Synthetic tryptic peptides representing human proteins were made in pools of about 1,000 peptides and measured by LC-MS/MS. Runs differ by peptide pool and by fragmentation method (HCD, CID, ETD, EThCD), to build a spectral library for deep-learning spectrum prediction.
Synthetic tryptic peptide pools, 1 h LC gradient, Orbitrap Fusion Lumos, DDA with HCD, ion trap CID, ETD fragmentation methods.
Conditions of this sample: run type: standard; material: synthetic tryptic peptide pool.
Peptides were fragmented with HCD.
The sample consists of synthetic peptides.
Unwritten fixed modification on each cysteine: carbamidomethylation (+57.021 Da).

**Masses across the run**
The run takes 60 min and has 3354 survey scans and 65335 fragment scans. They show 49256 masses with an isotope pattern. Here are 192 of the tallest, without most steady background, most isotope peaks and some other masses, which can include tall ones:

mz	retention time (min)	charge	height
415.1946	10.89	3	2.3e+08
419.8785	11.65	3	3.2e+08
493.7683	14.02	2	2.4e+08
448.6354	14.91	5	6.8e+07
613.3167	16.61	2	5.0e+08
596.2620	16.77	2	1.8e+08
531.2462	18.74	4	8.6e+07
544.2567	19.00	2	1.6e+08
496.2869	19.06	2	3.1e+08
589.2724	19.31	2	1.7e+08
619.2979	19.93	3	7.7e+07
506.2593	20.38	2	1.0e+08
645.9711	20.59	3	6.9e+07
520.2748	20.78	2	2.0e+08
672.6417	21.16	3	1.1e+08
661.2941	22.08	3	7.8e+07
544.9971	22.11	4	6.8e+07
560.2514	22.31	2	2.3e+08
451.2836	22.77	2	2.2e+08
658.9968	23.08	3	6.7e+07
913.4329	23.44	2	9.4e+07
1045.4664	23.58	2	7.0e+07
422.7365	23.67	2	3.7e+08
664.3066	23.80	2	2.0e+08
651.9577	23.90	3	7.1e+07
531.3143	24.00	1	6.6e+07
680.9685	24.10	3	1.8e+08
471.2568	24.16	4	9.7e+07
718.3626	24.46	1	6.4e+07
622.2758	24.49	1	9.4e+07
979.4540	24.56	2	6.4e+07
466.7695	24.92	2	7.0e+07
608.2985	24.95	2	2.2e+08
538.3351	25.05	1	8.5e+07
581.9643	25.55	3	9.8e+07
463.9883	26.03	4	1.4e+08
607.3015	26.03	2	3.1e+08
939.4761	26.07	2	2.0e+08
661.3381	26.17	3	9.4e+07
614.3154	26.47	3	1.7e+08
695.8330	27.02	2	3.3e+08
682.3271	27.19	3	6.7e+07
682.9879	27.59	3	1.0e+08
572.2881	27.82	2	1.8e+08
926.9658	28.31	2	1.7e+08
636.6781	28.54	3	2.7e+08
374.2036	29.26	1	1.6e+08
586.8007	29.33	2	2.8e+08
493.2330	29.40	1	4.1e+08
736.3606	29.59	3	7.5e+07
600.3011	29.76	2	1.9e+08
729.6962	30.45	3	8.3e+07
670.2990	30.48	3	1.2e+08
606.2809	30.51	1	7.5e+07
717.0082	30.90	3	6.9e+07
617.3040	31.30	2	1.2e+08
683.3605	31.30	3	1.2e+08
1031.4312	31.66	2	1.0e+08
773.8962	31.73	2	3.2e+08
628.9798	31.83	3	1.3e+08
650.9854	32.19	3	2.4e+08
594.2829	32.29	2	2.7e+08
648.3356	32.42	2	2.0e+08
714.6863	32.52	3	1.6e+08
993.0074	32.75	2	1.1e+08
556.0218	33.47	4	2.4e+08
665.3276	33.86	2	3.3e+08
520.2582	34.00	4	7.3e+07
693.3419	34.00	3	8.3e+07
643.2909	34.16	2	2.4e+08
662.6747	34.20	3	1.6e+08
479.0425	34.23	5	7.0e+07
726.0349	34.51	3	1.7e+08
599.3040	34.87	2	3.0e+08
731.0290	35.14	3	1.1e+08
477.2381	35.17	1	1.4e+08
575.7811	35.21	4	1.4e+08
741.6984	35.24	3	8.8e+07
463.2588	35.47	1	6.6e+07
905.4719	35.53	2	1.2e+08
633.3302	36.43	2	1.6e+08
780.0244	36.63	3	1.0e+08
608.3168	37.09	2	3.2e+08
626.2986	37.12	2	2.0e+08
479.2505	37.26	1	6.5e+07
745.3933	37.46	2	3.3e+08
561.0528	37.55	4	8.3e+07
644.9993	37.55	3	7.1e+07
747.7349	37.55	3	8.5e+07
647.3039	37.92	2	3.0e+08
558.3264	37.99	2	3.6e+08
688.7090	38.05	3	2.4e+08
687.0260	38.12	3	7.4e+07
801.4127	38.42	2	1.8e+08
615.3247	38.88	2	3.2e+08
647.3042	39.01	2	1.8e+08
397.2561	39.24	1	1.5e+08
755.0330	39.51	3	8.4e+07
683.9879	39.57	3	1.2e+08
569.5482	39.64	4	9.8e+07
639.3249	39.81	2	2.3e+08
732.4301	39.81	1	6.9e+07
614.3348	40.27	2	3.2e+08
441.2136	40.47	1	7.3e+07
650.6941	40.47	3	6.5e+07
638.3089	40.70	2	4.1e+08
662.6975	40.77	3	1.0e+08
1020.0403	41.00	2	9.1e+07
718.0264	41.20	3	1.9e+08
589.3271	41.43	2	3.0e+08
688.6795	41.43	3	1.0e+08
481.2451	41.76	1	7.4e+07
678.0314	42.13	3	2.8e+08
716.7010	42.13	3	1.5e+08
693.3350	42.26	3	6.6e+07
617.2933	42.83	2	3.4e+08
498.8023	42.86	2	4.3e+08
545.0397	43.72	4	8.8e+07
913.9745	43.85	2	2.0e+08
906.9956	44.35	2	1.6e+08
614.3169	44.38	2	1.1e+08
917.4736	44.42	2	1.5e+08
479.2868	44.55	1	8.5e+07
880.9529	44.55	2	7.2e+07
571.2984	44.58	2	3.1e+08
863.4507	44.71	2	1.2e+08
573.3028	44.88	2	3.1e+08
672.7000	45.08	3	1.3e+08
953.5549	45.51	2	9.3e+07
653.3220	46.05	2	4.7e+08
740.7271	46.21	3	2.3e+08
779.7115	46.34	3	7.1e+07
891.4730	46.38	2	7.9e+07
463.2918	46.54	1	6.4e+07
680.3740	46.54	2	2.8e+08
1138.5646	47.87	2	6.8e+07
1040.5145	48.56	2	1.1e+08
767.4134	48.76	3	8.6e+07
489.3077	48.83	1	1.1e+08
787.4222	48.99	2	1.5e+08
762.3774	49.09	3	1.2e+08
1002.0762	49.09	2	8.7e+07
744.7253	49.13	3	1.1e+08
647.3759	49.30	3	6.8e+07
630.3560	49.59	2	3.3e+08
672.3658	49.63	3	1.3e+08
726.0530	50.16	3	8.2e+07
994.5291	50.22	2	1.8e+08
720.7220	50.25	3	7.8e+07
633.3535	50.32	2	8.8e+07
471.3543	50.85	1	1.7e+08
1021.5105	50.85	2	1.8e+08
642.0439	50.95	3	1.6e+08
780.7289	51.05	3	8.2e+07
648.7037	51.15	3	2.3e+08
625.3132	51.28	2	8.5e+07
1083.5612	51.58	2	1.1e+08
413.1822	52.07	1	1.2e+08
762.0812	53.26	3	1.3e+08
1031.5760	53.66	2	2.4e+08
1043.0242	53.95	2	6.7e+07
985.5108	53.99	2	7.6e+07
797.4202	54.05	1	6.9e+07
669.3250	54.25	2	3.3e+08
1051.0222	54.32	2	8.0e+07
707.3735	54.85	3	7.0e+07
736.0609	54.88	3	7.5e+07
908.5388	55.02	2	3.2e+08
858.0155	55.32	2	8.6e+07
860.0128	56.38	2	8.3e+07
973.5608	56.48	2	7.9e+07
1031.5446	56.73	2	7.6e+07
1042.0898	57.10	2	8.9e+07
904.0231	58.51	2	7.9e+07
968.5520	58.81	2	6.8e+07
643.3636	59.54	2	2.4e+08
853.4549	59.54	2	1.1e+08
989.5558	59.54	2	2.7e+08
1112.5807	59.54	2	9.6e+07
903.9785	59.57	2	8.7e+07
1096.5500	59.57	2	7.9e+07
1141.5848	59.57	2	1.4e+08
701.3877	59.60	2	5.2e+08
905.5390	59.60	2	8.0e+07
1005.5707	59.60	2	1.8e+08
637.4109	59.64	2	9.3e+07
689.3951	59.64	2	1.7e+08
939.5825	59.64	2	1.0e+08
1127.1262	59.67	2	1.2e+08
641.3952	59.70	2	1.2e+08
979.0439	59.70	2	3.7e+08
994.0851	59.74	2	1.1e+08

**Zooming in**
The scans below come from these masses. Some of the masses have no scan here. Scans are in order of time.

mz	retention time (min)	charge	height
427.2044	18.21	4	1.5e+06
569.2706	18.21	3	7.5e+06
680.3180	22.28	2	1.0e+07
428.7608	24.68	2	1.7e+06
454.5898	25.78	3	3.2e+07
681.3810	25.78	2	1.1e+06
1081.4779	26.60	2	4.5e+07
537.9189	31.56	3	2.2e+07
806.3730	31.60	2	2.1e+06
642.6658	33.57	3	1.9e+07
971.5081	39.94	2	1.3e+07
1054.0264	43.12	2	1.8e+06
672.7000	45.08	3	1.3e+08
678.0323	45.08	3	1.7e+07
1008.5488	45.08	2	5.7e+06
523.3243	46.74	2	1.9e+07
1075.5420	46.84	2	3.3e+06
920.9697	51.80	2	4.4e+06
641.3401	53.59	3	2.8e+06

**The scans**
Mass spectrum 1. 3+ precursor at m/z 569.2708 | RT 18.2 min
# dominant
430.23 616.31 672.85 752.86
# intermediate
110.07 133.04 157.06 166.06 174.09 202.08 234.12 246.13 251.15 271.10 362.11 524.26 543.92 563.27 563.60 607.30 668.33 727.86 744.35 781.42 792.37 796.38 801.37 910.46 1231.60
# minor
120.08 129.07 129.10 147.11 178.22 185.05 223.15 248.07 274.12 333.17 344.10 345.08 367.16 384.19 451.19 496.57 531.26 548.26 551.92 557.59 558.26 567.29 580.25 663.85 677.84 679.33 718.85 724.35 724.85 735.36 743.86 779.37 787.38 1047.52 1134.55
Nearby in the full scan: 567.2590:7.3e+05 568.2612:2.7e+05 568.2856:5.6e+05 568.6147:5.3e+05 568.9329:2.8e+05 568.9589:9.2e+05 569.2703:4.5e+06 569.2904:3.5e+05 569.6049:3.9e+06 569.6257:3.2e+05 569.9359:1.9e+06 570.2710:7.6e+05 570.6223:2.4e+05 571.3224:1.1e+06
Assignments:
ion	m/z
y1	147.11
y3	333.17
y4	430.23
y5	567.29
y6	668.33
y7	781.42
y8	910.46
y9	1047.52
y9^2+	524.26
y10	1134.55
y11	1231.60
y11^2+	616.31
y12^2+	672.85
y13^2+	752.86
y14^2+	796.38
y14^3+	531.26
b2	202.08
b3	362.11
y1-H2O	129.10
y11-H2O^2+	607.30
y12-H2O^2+	663.85
y13-H2O^2+	743.86
y13-NH3^2+	744.35
y14-H2O^2+	787.38
b2-NH3	185.05
b3-H2O	344.10
b3-NH3	345.08
a2	174.09
parent-H2O^3+	563.27
parent-NH3^3+	563.60
CL-CO internal	246.13
SC internal	248.07
CL internal	274.12
PSHE internal	451.19
Imm-H	110.07
Imm-C(cam)	133.04
Top candidate: NSCLPSHELTHPGEK, secure

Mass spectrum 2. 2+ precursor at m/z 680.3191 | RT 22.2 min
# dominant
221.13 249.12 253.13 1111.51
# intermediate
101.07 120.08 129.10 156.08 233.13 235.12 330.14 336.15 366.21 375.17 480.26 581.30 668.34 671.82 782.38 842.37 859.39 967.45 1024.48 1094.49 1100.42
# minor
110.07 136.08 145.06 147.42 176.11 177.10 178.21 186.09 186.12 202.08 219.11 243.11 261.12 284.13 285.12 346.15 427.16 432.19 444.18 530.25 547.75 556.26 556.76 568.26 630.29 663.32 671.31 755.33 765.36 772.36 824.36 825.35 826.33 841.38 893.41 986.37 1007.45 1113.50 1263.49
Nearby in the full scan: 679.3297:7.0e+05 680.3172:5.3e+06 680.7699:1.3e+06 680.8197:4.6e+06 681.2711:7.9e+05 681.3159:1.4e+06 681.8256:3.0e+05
Assignments:
ion	m/z
y1	156.08
y2	253.13
y3	366.21
y4	480.26
y5	581.30
y6	668.34
y7	782.38
y9	967.45
y10	1024.48
y11	1111.51
y11^2+	556.26
b2	249.12
b3	336.15
y2-H2O	235.12
y8-NH3	893.41
y10-NH3	1007.45
y11-NH3	1094.49
y11-NH3^2+	547.75
b4-H2O	375.17
b5-H2O	432.19
a2	221.13
parent-H2O^2+	671.31
SG internal	145.06
GQ internal	186.09
NS internal	202.08
QN internal	243.11
QNS internal	330.14
Imm-Q	101.07
Imm-H	110.07
Imm-F	120.08
y11^2+ 13C	556.76
parent-H2O^2+ 13C	671.82
Top candidate: TFSGGQNSTNLPH, secure

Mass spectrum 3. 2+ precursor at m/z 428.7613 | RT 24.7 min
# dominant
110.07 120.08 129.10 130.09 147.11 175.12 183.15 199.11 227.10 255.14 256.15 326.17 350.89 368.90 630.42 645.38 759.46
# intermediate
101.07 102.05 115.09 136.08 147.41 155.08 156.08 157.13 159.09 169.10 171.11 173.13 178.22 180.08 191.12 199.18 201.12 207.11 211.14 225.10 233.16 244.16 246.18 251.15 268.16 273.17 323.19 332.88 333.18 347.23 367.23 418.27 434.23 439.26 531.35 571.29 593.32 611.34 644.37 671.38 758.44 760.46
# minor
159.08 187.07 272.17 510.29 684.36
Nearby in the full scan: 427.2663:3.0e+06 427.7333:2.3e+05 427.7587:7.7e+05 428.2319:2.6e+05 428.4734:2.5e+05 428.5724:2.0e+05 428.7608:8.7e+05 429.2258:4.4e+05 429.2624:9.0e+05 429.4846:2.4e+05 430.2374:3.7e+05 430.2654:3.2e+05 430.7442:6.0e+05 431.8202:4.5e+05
Assignments:
ion	m/z
y1	147.11
y2	246.18
y3	347.23
y4	418.27
y5	531.35
y6	630.42
y7	759.46
b2	227.10
b3	326.17
b4	439.26
b5	510.29
b6	611.34
y1-H2O	129.10
y1-NH3	130.09
y4-NH3^2+	201.12
b6-H2O	593.32
a2	199.11
Imm-E	102.05
y7 13C	760.46
Top candidate: PEVLATVK, secure

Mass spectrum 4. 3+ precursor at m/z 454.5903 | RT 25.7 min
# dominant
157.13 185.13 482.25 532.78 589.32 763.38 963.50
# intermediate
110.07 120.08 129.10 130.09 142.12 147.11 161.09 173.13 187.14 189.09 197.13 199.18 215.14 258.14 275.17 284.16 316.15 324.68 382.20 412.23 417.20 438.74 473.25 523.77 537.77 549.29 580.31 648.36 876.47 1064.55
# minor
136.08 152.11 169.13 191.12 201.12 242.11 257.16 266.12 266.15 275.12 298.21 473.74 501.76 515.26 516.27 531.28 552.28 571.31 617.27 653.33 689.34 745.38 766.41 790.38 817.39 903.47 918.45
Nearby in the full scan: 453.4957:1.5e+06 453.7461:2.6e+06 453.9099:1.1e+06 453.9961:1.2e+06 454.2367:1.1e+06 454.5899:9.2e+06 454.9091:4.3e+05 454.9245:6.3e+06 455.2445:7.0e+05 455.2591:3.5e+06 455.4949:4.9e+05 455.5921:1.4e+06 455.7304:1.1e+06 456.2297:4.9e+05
Assignments:
ion	m/z
y1	147.11
y2	275.17
y3	412.23
y4	549.29
y5	648.36
y5^2+	324.68
y6	763.38
y6^2+	382.20
y7	876.47
y7^2+	438.74
y8	963.50
y8^2+	482.25
y9	1064.55
y9^2+	532.78
y10^2+	589.32
b2	185.13
b3	298.21
y1-H2O	129.10
y1-NH3	130.09
y2-H2O	257.16
y2-NH3	258.14
y4-H2O	531.28
y6-H2O	745.38
y8-H2O^2+	473.25
y8-NH3^2+	473.74
y9-H2O^2+	523.77
y10-H2O^2+	580.31
a2	157.13
TS-CO internal	161.09
SL-CO internal	173.13
LT-CO internal	187.14
TS internal	189.09
LT-H2O internal	197.13
SL internal	201.12
LT internal	215.14
HQ internal	266.12
HH internal	275.12
SLD internal	316.15
TSLD internal	417.20
Imm-H	110.07
Top candidate: ALLTSLDVHHQK, secure

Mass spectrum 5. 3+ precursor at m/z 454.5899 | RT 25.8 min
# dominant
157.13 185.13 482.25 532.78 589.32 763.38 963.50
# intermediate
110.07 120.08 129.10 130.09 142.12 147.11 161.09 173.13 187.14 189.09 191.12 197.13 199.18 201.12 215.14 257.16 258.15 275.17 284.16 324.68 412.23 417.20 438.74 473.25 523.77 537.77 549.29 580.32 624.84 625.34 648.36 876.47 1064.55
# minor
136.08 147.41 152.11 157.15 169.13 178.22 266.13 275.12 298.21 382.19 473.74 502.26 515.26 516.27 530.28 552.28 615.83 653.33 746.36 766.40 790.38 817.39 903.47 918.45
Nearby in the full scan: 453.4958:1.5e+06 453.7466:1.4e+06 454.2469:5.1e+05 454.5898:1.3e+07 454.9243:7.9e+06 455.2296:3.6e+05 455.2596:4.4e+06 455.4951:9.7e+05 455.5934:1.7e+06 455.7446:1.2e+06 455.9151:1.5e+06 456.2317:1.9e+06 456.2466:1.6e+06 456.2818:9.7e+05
The same precursor as scan 4 and at about the same time. Shared peaks include scan 4's y6^2+, y7, y7^2+, y8, y8^2+, y9, y9^2+ and y10^2+.
Assignments:
ion	m/z
y1	147.11
y2	275.17
y3	412.23
y4	549.29
y5	648.36
y5^2+	324.68
y6	763.38
y6^2+	382.19
y7	876.47
y7^2+	438.74
y8	963.50
y8^2+	482.25
y9	1064.55
y9^2+	532.78
y10^2+	589.32
b2	185.13
b3	298.21
y1-H2O	129.10
y1-NH3	130.09
y2-H2O	257.16
y2-NH3	258.15
y6-NH3	746.36
y8-H2O^2+	473.25
y8-NH3^2+	473.74
y9-H2O^2+	523.77
y10-H2O^2+	580.32
a2	157.13
TS-CO internal	161.09
SL-CO internal	173.13
LT-CO internal	187.14
TS internal	189.09
LT-H2O internal	197.13
SL internal	201.12
LT internal	215.14
HQ internal	266.13
HH internal	275.12
TSLD internal	417.20
Imm-H	110.07
Top candidate: ALLTSLDVHHQK, secure

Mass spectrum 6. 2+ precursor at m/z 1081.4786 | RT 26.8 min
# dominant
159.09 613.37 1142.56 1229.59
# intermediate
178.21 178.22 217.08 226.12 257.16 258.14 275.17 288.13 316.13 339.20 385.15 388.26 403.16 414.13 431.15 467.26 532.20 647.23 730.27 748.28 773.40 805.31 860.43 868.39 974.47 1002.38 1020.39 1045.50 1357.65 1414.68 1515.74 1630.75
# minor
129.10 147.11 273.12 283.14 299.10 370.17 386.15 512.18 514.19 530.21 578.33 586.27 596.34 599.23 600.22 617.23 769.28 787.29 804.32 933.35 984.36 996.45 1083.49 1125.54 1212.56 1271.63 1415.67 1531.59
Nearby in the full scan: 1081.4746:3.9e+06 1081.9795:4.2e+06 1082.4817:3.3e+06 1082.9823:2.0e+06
Assignments:
ion	m/z
y1	147.11
y2	275.17
y3	388.26
y5	613.37
y6	773.40
y7	860.43
y8	974.47
y9	1045.50
y10	1142.56
y11	1229.59
y12	1357.65
y13	1414.68
y14	1515.74
y15	1630.75
b2	217.08
b3	403.16
b4	532.20
b5	647.23
b6	748.28
b7	805.31
b8	933.35
b9	1020.39
y1-H2O	129.10
y2-H2O	257.16
y2-NH3	258.14
y5-NH3	596.34
y10-NH3	1125.54
y11-NH3	1212.56
b3-H2O	385.15
b4-H2O	514.19
b6-H2O	730.27
b7-H2O	787.29
b9-H2O	1002.38
PQ internal	226.12
GQS internal	273.12
PAN internal	283.14
TW internal	288.13
WE internal	316.13
PQI internal	339.20
GQSP internal	370.17
CPQ internal	386.15
WED internal	431.15
PQIQ internal	467.26
PANSC internal	530.21
Imm-W	159.09
y13 13C	1415.67
Top candidate: DTWEDTGQSPANSCPQIQK, secure

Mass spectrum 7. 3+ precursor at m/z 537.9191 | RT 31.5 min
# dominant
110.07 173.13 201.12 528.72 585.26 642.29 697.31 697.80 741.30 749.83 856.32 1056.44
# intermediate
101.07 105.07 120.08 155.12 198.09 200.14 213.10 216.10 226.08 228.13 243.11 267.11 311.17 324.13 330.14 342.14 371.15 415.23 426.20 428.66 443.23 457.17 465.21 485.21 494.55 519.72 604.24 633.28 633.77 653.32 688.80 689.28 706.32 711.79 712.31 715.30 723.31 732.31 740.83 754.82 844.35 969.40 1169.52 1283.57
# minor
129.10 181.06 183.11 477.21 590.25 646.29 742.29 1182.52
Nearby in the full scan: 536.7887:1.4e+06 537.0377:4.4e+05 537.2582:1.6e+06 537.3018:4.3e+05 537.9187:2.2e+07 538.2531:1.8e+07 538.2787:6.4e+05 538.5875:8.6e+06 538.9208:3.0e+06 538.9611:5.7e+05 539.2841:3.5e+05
Assignments:
ion	m/z
y2	213.10
y3	342.14
y4	457.17
y5	604.24
y6^2+	371.15
y7	856.32
y7^2+	428.66
y8	969.40
y8^2+	485.21
y9	1056.44
y9^2+	528.72
y10	1169.52
y10^2+	585.26
y11	1283.57
y11^2+	642.29
y12^2+	706.32
y13^2+	749.83
b2	201.12
b4	443.23
y3-H2O	324.13
y9-H2O^2+	519.72
y11-H2O^2+	633.28
y11-NH3^2+	633.77
y12-H2O^2+	697.31
y12-NH3^2+	697.80
y13-H2O^2+	740.83
b2-H2O	183.11
b3-H2O	311.17
b4-NH3	426.20
a2	173.13
a4	415.23
SQ-H2O internal	198.09
NL-CO internal	200.14
SQ internal	216.10
NL internal	228.13
QN internal	243.11
EH internal	267.11
SQN internal	330.14
Imm-Q	101.07
Imm-H	110.07
Imm-F	120.08
Top candidate: LSQNLSLDHFDEHG, secure

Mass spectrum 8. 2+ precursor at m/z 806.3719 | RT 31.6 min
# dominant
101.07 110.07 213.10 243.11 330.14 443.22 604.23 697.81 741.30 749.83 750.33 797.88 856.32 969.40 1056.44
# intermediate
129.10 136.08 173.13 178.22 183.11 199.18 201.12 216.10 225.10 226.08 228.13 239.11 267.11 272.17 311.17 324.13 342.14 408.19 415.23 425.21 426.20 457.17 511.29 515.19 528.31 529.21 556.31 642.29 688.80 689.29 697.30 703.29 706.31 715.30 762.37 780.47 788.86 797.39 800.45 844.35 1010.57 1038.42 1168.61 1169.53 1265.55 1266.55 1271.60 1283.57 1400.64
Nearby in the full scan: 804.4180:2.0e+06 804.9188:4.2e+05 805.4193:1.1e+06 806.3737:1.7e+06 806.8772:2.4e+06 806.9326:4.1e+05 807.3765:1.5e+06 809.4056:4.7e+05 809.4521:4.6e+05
The same neutral mass as scan 7, in a different charge state and at about the same time. Recurring here: scan 7's y7, y8, y9, y10, y11, y11^2+, y12^2+ and y13^2+.
Assignments:
ion	m/z
y2	213.10
y3	342.14
y4	457.17
y5	604.23
y6	741.30
y7	856.32
y8	969.40
y9	1056.44
y10	1169.53
y11	1283.57
y11^2+	642.29
y12^2+	706.31
y13^2+	749.83
b2	201.12
b4	443.22
b5	556.31
y3-H2O	324.13
y9-H2O	1038.42
y11-H2O	1265.55
y11-NH3	1266.55
y12-H2O^2+	697.30
y12-NH3^2+	697.81
b2-H2O	183.11
b3-H2O	311.17
b4-H2O	425.21
b4-NH3	426.20
a2	173.13
a4	415.23
a5	528.31
SQ internal	216.10
NL internal	228.13
EH-CO internal	239.11
QN internal	243.11
EH internal	267.11
SQN internal	330.14
DHFD internal	515.19
HFDE internal	529.21
Imm-Q	101.07
Imm-H	110.07
y13^2+ 13C	750.33
Top candidate: LSQNLSLDHFDEHG, secure

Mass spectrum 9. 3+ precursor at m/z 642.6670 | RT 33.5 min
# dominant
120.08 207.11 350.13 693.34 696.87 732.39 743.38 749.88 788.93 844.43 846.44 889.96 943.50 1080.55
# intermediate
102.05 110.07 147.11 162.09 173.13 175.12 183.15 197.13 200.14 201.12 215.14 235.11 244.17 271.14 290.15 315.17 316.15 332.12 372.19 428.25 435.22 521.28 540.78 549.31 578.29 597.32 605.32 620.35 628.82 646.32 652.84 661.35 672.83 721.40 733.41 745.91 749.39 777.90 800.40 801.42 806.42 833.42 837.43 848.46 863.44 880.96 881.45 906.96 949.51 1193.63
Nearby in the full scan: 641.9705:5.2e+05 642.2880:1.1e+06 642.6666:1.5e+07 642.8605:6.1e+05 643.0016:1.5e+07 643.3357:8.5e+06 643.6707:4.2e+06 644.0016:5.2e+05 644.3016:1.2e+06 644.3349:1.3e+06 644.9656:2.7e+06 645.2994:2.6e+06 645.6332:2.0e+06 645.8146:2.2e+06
Assignments:
ion	m/z
y1	175.12
y6	646.32
y7	743.38
y7^2+	372.19
y8	844.43
y9	943.50
y10	1080.55
y10^2+	540.78
y11	1193.63
y11^2+	597.32
y12^2+	661.35
y13^2+	696.87
y14^2+	732.39
y15^2+	788.93
y17^2+	889.96
b2	235.11
b3	350.13
y12-NH3^2+	652.84
y17-NH3^2+	881.45
b3-H2O	332.12
a2	207.11
VT-CO internal	173.13
VT internal	201.12
AAQ internal	271.14
SDL internal	316.15
Imm-H	110.07
Imm-F	120.08
Top candidate: FSDLAAQLHVTPGSAQQR, secure

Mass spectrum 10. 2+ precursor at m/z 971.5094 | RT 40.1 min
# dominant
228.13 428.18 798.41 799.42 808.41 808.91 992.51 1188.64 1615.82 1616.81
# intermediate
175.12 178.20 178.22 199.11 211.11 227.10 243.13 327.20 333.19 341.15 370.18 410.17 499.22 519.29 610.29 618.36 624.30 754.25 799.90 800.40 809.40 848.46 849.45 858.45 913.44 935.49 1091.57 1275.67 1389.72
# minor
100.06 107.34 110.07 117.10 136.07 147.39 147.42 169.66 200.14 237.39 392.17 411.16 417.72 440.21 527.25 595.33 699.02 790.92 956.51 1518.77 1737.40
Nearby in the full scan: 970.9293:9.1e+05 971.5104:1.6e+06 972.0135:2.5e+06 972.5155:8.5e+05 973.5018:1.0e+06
Assignments:
ion	m/z
y1	175.12
y3	333.19
y5	519.29
y6	618.36
y8	848.46
y9	935.49
y10	992.51
y11	1091.57
y12	1188.64
y13	1275.67
y14	1389.72
y15	1518.77
y16	1615.82
y16^2+	808.41
b2	228.13
b3	327.20
y16-H2O^2+	799.42
y16-NH3^2+	799.90
b2-NH3	211.11
a2	200.14
PE-CO internal	199.11
PE internal	227.10
PEN internal	341.15
PENS internal	428.18
VPEN internal	440.21
PENSPV internal	624.30
y16-NH3^2+ 13C	800.40
y16^2+ 13C	808.91
y16^2+ 13C2	809.40
y8 13C	849.45
y16 13C	1616.81
Top candidate: VQVPENSPVGSMVVSVSAR, secure

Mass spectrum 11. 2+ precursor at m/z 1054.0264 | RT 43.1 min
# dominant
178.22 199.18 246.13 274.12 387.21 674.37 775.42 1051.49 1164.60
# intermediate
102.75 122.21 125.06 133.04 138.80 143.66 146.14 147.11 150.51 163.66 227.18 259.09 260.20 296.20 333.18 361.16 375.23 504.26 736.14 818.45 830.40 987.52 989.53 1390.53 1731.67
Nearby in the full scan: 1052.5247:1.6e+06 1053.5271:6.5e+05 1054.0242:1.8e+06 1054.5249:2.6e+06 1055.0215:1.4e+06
Assignments:
ion	m/z
y1	147.11
y2	260.20
y3	375.23
y4	504.26
y6	674.37
y7	775.42
y10	1164.60
b2	274.12
b3	387.21
b7	830.40
a2	246.13
CLS internal	361.16
Imm-C(cam)	133.04
Top candidate: LCLSNNQIEM(ox)ITGLEDLK, secure

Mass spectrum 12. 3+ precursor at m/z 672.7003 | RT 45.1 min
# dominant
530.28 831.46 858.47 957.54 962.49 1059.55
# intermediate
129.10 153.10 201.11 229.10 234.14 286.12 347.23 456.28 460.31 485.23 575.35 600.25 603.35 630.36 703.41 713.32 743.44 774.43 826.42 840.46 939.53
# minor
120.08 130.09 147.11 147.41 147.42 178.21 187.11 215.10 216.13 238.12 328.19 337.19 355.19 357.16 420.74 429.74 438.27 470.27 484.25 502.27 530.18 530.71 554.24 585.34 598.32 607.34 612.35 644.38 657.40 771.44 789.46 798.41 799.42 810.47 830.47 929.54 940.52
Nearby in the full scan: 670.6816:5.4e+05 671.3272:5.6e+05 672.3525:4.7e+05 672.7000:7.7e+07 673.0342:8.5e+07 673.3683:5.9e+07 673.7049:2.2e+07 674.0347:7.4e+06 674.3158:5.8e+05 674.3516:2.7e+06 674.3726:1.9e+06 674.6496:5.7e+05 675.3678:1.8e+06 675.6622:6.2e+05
Assignments:
ion	m/z
y1	147.11
y2	234.14
y3	347.23
y4	460.31
y5	575.35
y7	774.43
y8	831.46
y9	962.49
y10	1059.55
y10^2+	530.28
b2	215.10
b3	328.19
b4	456.28
b5	603.35
b7	771.44
b8	858.47
b8^2+	429.74
b9	957.54
y1-H2O	129.10
y1-NH3	130.09
y2-H2O	216.13
b4-H2O	438.27
b5-H2O	585.34
b8-H2O	840.46
b8-H2O^2+	420.74
b9-H2O	939.53
b9-NH3	940.52
b9-H2O^2+	470.27
a2	187.11
a7	743.44
a8	830.47
a9	929.54
PM-CO internal	201.11
PM internal	229.10
PMG internal	286.12
PASV internal	355.19
PMGA internal	357.16
PMGAQD internal	600.25
Imm-F	120.08
Top candidate: VDLKFPASVPMGAQDLISK, secure

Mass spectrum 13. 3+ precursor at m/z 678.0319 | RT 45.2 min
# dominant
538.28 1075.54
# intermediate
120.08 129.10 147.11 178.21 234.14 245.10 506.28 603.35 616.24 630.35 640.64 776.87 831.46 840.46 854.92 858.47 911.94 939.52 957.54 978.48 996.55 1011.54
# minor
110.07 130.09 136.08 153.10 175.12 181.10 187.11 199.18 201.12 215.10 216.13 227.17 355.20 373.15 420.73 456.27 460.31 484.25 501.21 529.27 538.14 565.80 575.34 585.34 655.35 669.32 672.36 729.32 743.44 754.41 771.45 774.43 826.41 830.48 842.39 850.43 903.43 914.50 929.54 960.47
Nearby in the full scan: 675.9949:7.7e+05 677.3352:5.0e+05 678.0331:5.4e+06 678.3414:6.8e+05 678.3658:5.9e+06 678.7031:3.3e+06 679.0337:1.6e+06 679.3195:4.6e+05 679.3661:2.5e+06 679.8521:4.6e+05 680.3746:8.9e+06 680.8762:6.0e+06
Against scan 12, this peptide measures about 15.99 Da heavier. Shared peaks include scan 12's b8, b9, y1, y2, y4, y5, y7 and y8. Shifted by that mass, divided by the ion's charge: that scan's y9 to 978.48, y10 to 1075.54, y10^2+ to 538.28.
Assignments:
ion	m/z
y1	147.11
y2	234.14
y4	460.31
y5	575.34
y7	774.43
y8	831.46
y9	978.48
y10	1075.54
y10^2+	538.28
b2	215.10
b5	603.35
b7	771.45
b8	858.47
b9	957.54
y1-H2O	129.10
y1-NH3	130.09
y2-H2O	216.13
y9-CH4SO	914.50
y9-H2O	960.47
y10-CH4SO	1011.54
y10-CH4SO^2+	506.28
y10-H2O^2+	529.27
b5-H2O	585.34
b7-NH3	754.41
b8-H2O	840.46
b8-H2O^2+	420.73
b9-H2O	939.52
a2	187.11
a7	743.44
a8	830.48
a9	929.54
parent-NH3^3+	672.36
LI-CO internal	199.18
IS internal	201.12
LI internal	227.17
PM(ox) internal	245.10
PASV internal	355.20
PM(ox)GA internal	373.15
PM(ox)GAQ internal	501.21
PM(ox)GAQD internal	616.24
Imm-F	120.08
Top candidate: VDLKFPASVPM(ox)GAQDLISK, secure

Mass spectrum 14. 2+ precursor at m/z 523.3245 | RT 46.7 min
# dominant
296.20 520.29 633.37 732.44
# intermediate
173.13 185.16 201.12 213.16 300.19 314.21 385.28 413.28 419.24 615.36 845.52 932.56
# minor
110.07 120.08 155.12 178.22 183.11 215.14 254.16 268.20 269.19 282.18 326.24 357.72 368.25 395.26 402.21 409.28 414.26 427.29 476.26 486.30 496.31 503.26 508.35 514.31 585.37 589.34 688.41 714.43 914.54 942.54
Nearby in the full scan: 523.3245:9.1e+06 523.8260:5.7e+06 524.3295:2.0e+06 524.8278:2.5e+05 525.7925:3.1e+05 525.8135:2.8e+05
Assignments:
ion	m/z
y3	419.24
y4	520.29
y5	633.37
y6	732.44
y7	845.52
y8	932.56
b2	201.12
b3	314.21
b4	413.28
y3-NH3	402.21
y4-NH3	503.26
y5-H2O	615.36
y6-H2O	714.43
y6-H2O^2+	357.72
y7-H2O^2+	414.26
y8-H2O	914.54
b2-H2O	183.11
b3-H2O	296.20
b4-H2O	395.26
b5-H2O	508.35
a2	173.13
a4	385.28
parent-H2O^2+	514.31
IV-CO internal	185.16
IV internal	213.16
LT internal	215.14
PR internal	254.16
SIV-H2O internal	282.18
SIV internal	300.19
IVL internal	326.24
IVLT internal	427.29
Imm-F	120.08
Top candidate: LSIVLTPRF, secure

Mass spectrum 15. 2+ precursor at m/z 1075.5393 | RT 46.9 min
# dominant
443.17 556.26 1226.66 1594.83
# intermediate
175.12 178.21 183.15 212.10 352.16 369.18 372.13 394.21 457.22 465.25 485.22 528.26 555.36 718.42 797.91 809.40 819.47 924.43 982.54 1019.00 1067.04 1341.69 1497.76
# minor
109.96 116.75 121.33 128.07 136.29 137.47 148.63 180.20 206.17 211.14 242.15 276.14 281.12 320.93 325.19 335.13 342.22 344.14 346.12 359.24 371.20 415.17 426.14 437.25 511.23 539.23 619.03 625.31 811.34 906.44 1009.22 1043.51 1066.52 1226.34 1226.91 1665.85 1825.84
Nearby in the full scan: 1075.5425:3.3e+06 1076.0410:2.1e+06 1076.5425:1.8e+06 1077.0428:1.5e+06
Assignments:
ion	m/z
y1	175.12
y3	359.24
y5	555.36
y6	718.42
y7	819.47
y8	982.54
y10	1226.66
y11	1341.69
y13	1497.76
y14	1594.83
y14^2+	797.91
y15	1665.85
y18^2+	1019.00
b2	211.14
b3	325.19
b4	485.22
b5	556.26
b8	809.40
b9	924.43
y3-NH3	342.22
b5-NH3	539.23
a2	183.15
a4	457.22
a5	528.26
parent-H2O^2+	1066.52
parent-NH3^2+	1067.04
PN internal	212.10
NCA internal	346.12
PGVD internal	369.18
PNC internal	372.13
PNCA internal	443.17
Top candidate: LPNCAPGVDPFYTYPVAIR, secure

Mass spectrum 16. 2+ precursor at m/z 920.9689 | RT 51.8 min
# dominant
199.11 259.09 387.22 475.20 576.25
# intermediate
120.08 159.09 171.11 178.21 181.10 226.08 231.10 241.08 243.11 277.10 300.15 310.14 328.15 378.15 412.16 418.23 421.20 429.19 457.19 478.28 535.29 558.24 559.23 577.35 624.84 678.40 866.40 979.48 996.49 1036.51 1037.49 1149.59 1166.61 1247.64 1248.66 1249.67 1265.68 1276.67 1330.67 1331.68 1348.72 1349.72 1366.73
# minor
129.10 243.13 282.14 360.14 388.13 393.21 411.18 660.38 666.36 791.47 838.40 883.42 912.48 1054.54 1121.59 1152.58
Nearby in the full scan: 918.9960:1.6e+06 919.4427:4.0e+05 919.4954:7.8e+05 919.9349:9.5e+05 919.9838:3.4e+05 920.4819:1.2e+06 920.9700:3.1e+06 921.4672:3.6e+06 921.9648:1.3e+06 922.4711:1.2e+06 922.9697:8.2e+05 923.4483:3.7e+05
Assignments:
ion	m/z
y2	277.10
y3	378.15
y4	475.20
y11	1152.58
b2	243.11
b3	429.19
b4	576.25
b7	883.42
b8	996.49
b10	1166.61
b11	1265.68
b12	1366.73
y2-H2O	259.09
y3-H2O	360.14
y4-H2O	457.19
b2-NH3	226.08
b3-H2O	411.18
b3-NH3	412.16
b4-H2O	558.24
b4-NH3	559.23
b7-NH3	866.40
b8-NH3	979.48
b9-NH3	1036.51
b10-NH3	1149.59
b11-NH3	1248.66
b12-H2O	1348.72
b12-NH3	1349.72
LG internal	171.11
TP-H2O internal	181.10
TP internal	199.11
TE internal	231.10
TPT-H2O internal	282.14
TPT internal	300.15
PTE-H2O internal	310.14
PTE internal	328.15
Imm-F	120.08
Imm-W	159.09
b11-NH3 13C	1249.67
Top candidate: QNWFLGHLGLVTPTEE, secure

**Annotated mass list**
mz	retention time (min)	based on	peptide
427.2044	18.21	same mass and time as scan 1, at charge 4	NSCLPSHELTHPGEK
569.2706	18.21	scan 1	NSCLPSHELTHPGEK
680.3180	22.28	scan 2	TFSGGQNSTNLPH
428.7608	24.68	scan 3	PEVLATVK
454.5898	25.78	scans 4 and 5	ALLTSLDVHHQK
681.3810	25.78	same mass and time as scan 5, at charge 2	ALLTSLDVHHQK
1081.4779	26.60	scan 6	DTWEDTGQSPANSCPQIQK
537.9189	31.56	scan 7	LSQNLSLDHFDEHG
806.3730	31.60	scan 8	LSQNLSLDHFDEHG
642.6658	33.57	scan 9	FSDLAAQLHVTPGSAQQR
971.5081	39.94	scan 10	VQVPENSPVGSMVVSVSAR
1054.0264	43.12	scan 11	LCLSNNQIEM(ox)ITGLEDLK
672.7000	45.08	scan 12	VDLKFPASVPMGAQDLISK
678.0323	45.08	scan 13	VDLKFPASVPM(ox)GAQDLISK
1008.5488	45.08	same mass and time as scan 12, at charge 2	VDLKFPASVPMGAQDLISK
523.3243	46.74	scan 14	LSIVLTPRF
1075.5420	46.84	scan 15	LPNCAPGVDPFYTYPVAIR
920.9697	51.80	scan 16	QNWFLGHLGLVTPTEE
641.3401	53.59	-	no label